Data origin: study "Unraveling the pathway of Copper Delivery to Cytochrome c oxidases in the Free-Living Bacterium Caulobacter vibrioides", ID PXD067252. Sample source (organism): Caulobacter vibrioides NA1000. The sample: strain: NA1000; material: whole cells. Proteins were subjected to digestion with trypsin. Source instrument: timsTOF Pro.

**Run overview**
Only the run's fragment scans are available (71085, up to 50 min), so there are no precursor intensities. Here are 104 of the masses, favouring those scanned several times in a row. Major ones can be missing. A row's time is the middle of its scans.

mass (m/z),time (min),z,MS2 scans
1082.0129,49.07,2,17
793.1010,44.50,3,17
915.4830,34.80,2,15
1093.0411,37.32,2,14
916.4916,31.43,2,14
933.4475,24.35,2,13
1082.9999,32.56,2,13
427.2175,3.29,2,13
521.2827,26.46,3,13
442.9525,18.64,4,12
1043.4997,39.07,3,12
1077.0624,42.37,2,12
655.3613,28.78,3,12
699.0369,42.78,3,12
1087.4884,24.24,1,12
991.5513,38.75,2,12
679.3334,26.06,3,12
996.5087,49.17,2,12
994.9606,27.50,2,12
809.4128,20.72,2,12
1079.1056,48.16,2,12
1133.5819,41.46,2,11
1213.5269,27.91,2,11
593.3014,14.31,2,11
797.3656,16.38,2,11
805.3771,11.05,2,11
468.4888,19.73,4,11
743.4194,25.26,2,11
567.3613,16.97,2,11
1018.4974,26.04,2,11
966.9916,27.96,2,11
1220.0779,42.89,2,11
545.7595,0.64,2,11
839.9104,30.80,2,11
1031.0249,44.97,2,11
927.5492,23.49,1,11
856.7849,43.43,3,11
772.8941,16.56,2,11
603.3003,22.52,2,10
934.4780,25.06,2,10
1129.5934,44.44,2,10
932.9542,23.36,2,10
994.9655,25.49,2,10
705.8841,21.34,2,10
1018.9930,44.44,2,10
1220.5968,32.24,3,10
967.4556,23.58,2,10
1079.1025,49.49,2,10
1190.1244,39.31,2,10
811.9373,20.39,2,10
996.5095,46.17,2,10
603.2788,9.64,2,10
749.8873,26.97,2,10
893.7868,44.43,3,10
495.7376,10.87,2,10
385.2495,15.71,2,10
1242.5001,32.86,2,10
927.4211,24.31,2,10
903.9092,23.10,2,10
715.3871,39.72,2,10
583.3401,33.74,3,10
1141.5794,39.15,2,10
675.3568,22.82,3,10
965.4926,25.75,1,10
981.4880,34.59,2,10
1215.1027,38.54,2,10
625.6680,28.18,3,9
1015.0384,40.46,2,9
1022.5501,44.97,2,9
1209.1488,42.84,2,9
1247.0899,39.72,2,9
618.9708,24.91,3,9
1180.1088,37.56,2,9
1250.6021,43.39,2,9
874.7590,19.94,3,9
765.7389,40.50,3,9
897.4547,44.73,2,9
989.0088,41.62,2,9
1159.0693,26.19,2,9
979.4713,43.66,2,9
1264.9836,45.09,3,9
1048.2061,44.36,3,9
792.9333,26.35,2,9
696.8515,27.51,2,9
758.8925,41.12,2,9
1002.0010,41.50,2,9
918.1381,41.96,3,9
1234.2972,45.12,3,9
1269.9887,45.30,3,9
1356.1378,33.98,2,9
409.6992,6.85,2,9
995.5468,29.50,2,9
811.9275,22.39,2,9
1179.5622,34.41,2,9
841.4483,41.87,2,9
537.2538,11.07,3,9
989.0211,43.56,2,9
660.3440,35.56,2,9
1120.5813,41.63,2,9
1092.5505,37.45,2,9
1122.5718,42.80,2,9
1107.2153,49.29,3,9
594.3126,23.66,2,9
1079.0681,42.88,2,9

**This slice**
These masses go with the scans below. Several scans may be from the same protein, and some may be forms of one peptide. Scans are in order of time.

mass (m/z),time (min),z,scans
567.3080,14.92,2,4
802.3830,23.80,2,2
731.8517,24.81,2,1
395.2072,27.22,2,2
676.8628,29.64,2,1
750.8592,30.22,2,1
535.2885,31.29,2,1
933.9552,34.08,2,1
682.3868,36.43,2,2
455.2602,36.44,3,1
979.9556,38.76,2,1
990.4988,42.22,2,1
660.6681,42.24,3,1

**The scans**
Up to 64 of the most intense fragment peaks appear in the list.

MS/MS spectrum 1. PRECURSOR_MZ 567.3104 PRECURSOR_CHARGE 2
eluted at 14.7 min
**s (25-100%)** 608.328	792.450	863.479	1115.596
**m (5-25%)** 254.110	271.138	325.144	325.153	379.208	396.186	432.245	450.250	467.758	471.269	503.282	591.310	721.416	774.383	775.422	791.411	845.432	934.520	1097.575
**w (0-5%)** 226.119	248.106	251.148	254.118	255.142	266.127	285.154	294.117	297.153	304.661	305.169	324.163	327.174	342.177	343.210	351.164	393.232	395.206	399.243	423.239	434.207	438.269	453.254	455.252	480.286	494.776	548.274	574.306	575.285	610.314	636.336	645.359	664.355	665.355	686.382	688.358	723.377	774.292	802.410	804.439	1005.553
Candidates:
1) QAAAALHQAPR (99%)
Annotated peaks: 343.21 (y3), 471.27 (y4), 608.33 (y5), 721.42 (y6), 792.45 (y7), 863.48 (y8), 432.25 (y8^2+), 934.52 (y9), 467.76 (y9^2+), 1005.55 (y10), 503.28 (y10^2+), 271.14 (b3), 342.18 (b4), 791.41 (b8), 255.14 (y2-NH3), 453.25 (y4-H2O), 591.31 (y5-NH3), 775.42 (y7-NH3), 494.78 (y10-NH3^2+), 254.11 (b3-NH3), 324.16 (b4-H2O), 325.15 (b4-NH3), 395.21 (b5-H2O), 396.19 (b5-NH3), 645.36 (b7-H2O), 774.38 (b8-NH3), 845.43 (b9-NH3), 251.15 (int LH), 266.13 (int HQ), 285.15 (int AAAA), 297.15 (int QAP), 379.21 (int LHQ)

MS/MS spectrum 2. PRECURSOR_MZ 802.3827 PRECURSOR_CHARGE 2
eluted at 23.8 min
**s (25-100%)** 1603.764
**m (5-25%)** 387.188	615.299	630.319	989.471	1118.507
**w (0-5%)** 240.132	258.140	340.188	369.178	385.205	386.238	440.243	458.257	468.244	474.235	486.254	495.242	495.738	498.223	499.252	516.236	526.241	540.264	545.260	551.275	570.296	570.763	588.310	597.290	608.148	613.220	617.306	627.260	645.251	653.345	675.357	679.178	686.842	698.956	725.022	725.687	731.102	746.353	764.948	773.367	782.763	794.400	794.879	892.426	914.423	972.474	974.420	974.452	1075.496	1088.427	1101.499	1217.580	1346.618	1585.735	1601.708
Candidates:
1) EKEVEPFDTPEQR (99%)
Annotated peaks: 630.32 (y5), 892.43 (y7), 989.47 (y8), 495.24 (y8^2+), 1118.51 (y9), 1217.58 (y10), 1346.62 (y11), 258.14 (b2), 387.19 (b3), 486.25 (b4), 615.30 (b5), 974.45 (b8), 1075.50 (b9), 1101.50 (y9-NH3), 240.13 (b2-H2O), 369.18 (b3-H2O), 468.24 (b4-H2O), 597.29 (b5-H2O), 1603.76 (prec)

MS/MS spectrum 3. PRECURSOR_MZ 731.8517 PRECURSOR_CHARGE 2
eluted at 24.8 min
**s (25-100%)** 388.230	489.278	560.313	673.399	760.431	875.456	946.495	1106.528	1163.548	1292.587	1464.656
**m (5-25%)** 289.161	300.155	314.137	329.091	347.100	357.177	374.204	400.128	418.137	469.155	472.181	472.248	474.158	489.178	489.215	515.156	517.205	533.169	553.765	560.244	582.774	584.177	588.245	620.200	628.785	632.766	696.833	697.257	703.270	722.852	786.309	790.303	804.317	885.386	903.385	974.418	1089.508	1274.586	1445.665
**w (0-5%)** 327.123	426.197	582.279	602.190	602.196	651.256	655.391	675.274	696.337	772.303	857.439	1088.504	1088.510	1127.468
Candidates:
1) AVEGC[Carbamidomethyl]ADSLATVNR (99%)
Annotated peaks: 289.16 (y2), 388.23 (y3), 489.28 (y4), 560.31 (y5), 673.40 (y6), 760.43 (y7), 875.46 (y8), 946.50 (y9), 1106.53 (y10), 553.77 (y10^2+), 1163.55 (y11), 582.28 (y11^2+), 1292.59 (y12), 696.34 (y13^2+), 300.16 (b3), 357.18 (b4), 517.21 (b5), 588.25 (b6), 703.27 (b7), 790.30 (b8), 903.39 (b9), 974.42 (b10), 472.25 (y4-NH3), 655.39 (y6-H2O), 857.44 (y8-H2O), 1088.51 (y10-H2O), 1089.51 (y10-NH3), 1274.59 (y12-H2O), 885.39 (b9-H2O), 489.22 (a5), 675.27 (a7), 722.85 (prec-H2O^2+), 329.09 (int EGC[Carbamidomethyl]-H2O), 347.10 (int EGC[Carbamidomethyl]), 418.14 (int EGC[Carbamidomethyl]A), 696.83 (y13^2+ M+1)

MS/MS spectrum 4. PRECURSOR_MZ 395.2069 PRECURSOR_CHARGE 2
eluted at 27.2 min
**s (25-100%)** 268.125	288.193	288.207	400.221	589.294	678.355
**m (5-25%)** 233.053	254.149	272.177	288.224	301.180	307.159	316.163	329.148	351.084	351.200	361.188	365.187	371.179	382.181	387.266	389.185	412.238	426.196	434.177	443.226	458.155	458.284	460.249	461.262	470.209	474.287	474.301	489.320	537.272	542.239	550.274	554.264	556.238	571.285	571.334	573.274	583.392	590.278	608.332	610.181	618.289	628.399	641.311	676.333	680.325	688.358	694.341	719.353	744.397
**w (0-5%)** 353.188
Candidates:
1) ISEDGLR (75%)
2) other (25%)
Annotated peaks: 288.21 (y2), 460.25 (y4), 589.29 (y5), 676.33 (y6), 443.23 (y4-NH3), 571.29 (y5-H2O)

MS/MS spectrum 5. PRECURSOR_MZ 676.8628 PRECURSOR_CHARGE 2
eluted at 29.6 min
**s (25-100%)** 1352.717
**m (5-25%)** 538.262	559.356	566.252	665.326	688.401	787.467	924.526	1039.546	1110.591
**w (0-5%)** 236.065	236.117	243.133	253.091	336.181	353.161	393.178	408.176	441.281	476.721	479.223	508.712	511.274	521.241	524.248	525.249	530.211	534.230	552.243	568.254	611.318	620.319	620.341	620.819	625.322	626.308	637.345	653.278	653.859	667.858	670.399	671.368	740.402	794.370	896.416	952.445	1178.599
Candidates:
1) LEADHVETGLLR (99%)
Annotated peaks: 559.36 (y5), 688.40 (y6), 787.47 (y7), 924.53 (y8), 1039.55 (y9), 1110.59 (y10), 620.32 (y11^2+), 243.13 (b2), 566.25 (b5), 665.33 (b6), 794.37 (b7), 952.45 (b9), 476.72 (b9^2+), 1178.60 (b11), 441.28 (y4-NH3), 671.37 (y6-NH3), 511.27 (y9-H2O^2+), 611.32 (y11-H2O^2+), 538.26 (a5), 667.86 (prec-H2O^2+), 1352.72 (prec), 253.09 (int DH), 620.82 (y11^2+ M+1)

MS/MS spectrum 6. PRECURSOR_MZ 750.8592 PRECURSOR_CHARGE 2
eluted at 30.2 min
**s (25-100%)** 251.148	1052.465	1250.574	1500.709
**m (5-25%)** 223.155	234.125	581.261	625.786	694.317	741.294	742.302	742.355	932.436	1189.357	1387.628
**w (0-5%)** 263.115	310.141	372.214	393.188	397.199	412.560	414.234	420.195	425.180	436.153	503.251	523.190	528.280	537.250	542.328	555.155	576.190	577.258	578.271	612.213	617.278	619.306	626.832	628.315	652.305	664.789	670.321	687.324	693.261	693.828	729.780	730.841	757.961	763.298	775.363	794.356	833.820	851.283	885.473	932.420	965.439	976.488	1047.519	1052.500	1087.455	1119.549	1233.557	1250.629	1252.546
Candidates:
1) LHPTPTLC[Carbamidomethyl]FDGDK (99%)
Annotated peaks: 581.26 (y5), 741.29 (y6), 1052.47 (y9), 577.26 (y10^2+), 1250.57 (y11), 625.79 (y11^2+), 1387.63 (y12), 694.32 (y12^2+), 251.15 (b2), 1233.56 (y11-NH3), 617.28 (y11-NH3^2+), 223.16 (a2), 742.36 (prec-NH3^2+), 1500.71 (prec), 670.32 (int PTPTLC[Carbamidomethyl])

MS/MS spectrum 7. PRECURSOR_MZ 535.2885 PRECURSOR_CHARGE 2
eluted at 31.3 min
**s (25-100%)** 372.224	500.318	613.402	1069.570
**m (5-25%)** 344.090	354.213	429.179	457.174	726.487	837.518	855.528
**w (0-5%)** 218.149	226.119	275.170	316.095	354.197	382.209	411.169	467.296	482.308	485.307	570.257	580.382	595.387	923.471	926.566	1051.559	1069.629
Candidates: no reliable match

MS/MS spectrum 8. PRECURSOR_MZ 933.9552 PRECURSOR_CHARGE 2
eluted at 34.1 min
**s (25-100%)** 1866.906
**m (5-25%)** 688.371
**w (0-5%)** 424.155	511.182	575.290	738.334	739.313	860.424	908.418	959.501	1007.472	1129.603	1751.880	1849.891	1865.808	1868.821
Candidates:
1) DGNHSGGLGLVGDIGGTNAR (90%)
Annotated peaks: 575.29 (y6), 688.37 (y7), 860.42 (y9), 959.50 (y10), 1129.60 (y12), 1751.88 (y19), 424.16 (b4), 511.18 (b5), 908.42 (b10), 1007.47 (b11), 1866.91 (prec)

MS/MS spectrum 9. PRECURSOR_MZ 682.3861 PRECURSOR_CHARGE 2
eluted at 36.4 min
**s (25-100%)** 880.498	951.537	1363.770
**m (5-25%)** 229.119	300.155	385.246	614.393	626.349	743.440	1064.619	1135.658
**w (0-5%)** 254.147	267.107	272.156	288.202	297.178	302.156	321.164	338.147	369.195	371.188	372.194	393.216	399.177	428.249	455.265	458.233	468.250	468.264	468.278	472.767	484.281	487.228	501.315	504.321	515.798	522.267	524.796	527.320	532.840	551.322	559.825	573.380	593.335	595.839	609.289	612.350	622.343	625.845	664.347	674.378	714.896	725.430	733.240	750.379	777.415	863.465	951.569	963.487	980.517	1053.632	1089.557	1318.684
Candidates:
1) LDAIAHELVNLR (99%)
Annotated peaks: 288.20 (y2), 501.32 (y4), 614.39 (y5), 743.44 (y6), 880.50 (y7), 951.54 (y8), 1064.62 (y9), 1135.66 (y10), 625.85 (y11^2+), 229.12 (b2), 300.16 (b3), 484.28 (b5), 750.38 (b7), 863.47 (b8), 725.43 (y6-H2O), 559.83 (y10-NH3^2+), 472.77 (b9-H2O^2+), 272.16 (a3), 1363.77 (prec), 267.11 (int HE), 338.15 (int AHE)

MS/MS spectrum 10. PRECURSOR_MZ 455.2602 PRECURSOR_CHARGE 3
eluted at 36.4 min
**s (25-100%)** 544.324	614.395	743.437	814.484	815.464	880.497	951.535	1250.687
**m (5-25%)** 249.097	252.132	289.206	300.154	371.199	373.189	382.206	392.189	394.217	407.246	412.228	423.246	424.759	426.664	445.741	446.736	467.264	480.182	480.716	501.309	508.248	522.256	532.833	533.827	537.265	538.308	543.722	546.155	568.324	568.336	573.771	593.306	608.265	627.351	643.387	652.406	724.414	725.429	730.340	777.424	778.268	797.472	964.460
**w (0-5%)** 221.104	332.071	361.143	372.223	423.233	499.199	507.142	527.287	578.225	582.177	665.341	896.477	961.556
The same neutral mass as scan 9, at another charge and at about the same time. The peaks in common include that scan's b3, y4, y5, y6, y7 and y8.
Candidates:
1) LDAIAHELVNLR (99%)
Annotated peaks: 501.31 (y4), 614.40 (y5), 743.44 (y6), 372.22 (y6^2+), 880.50 (y7), 951.54 (y8), 568.34 (y10^2+), 1250.69 (y11), 300.15 (b3), 725.43 (y6-H2O), 467.26 (y8-H2O^2+), 423.23 (b8-H2O^2+)

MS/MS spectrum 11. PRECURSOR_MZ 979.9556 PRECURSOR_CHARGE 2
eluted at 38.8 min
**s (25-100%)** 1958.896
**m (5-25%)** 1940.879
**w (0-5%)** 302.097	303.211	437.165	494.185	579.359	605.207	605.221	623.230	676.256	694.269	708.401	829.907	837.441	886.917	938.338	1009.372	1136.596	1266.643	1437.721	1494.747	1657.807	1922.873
Candidates:
1) GEDYGTAEDAIEEYLRK (99%)
Annotated peaks: 303.21 (y2), 579.36 (y4), 708.40 (y5), 837.44 (y6), 1136.60 (y9), 1437.72 (y12), 1494.75 (y13), 1657.81 (y14), 886.92 (y15^2+), 302.10 (b3), 623.23 (b6), 694.27 (b7), 938.34 (b9), 1009.37 (b10), 605.22 (b6-H2O), 676.26 (b7-H2O), 1958.90 (prec), 437.17 (int DYGT)

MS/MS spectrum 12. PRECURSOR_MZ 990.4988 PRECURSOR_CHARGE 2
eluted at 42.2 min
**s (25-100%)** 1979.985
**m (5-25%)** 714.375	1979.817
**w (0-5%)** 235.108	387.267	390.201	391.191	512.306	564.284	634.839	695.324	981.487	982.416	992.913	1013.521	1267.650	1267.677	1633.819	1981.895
Candidates:
1) SFLFSMPVGGKDPDDVLR (60%)
2) other (40%)
Annotated peaks: 387.27 (y3), 714.38 (y6), 1267.68 (y12), 235.11 (b2), 564.28 (b5-H2O), 695.32 (b6-H2O), 981.49 (prec-H2O^2+), 1979.99 (prec)

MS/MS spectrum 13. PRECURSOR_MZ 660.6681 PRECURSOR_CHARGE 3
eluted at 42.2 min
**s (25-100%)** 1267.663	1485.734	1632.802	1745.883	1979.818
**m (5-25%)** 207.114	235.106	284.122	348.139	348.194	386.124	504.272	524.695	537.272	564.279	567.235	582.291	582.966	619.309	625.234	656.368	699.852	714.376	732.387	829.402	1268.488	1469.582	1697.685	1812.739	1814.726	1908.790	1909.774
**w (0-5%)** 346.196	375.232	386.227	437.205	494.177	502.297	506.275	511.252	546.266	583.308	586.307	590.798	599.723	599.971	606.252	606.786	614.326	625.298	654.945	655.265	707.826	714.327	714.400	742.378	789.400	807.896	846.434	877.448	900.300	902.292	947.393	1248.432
Candidates:
1) SFLFSMPVGGKDPDDVLR (90%)
Annotated peaks: 502.30 (y4), 714.38 (y6), 829.40 (y7), 1267.66 (y12), 699.85 (y13^2+), 1485.73 (y14), 1632.80 (y15), 1745.88 (y16), 235.11 (b2), 348.19 (b3), 582.29 (b5), 807.90 (y15-H2O^2+), 564.28 (b5-H2O), 625.30 (b12-NH3^2+), 207.11 (a2)

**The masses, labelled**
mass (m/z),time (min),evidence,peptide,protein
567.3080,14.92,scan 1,QAAAALHQAPR,dnaG
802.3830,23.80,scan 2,EKEVEPFDTPEQR,dnaG
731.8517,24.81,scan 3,AVEGC[Carbamidomethyl]ADSLATVNR,glk
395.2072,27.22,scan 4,ISEDGLR (uncertain),"glk, if the peptide is right"
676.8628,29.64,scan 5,LEADHVETGLLR,dnaG
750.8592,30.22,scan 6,LHPTPTLC[Carbamidomethyl]FDGDK,dnaG
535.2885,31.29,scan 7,no label,-
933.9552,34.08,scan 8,DGNHSGGLGLVGDIGGTNAR,glk
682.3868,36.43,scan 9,LDAIAHELVNLR,dnaG
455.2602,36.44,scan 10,LDAIAHELVNLR,dnaG
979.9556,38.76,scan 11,GEDYGTAEDAIEEYLRK,glk
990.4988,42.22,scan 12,SFLFSMPVGGKDPDDVLR (uncertain),"dnaG, if the peptide is right"
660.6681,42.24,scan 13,SFLFSMPVGGKDPDDVLR,dnaG

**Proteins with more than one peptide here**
- Scans 1, 2, 5, 6, 9, 10 and 13: 6 peptides of DNA primase (dnaG, A0A0H3CCD7). These scans cover residues 303-315, 337-354, 379-391, 469-479 and 513-536 of its 643 residues. Scan 12 may belong here too.
- Scans 3, 8 and 11: 3 peptides of Glucokinase (glk, B8GXA8). These scans cover residues 2-21, 42-58 and 232-245 of its 331 residues. Scan 4 may belong here too.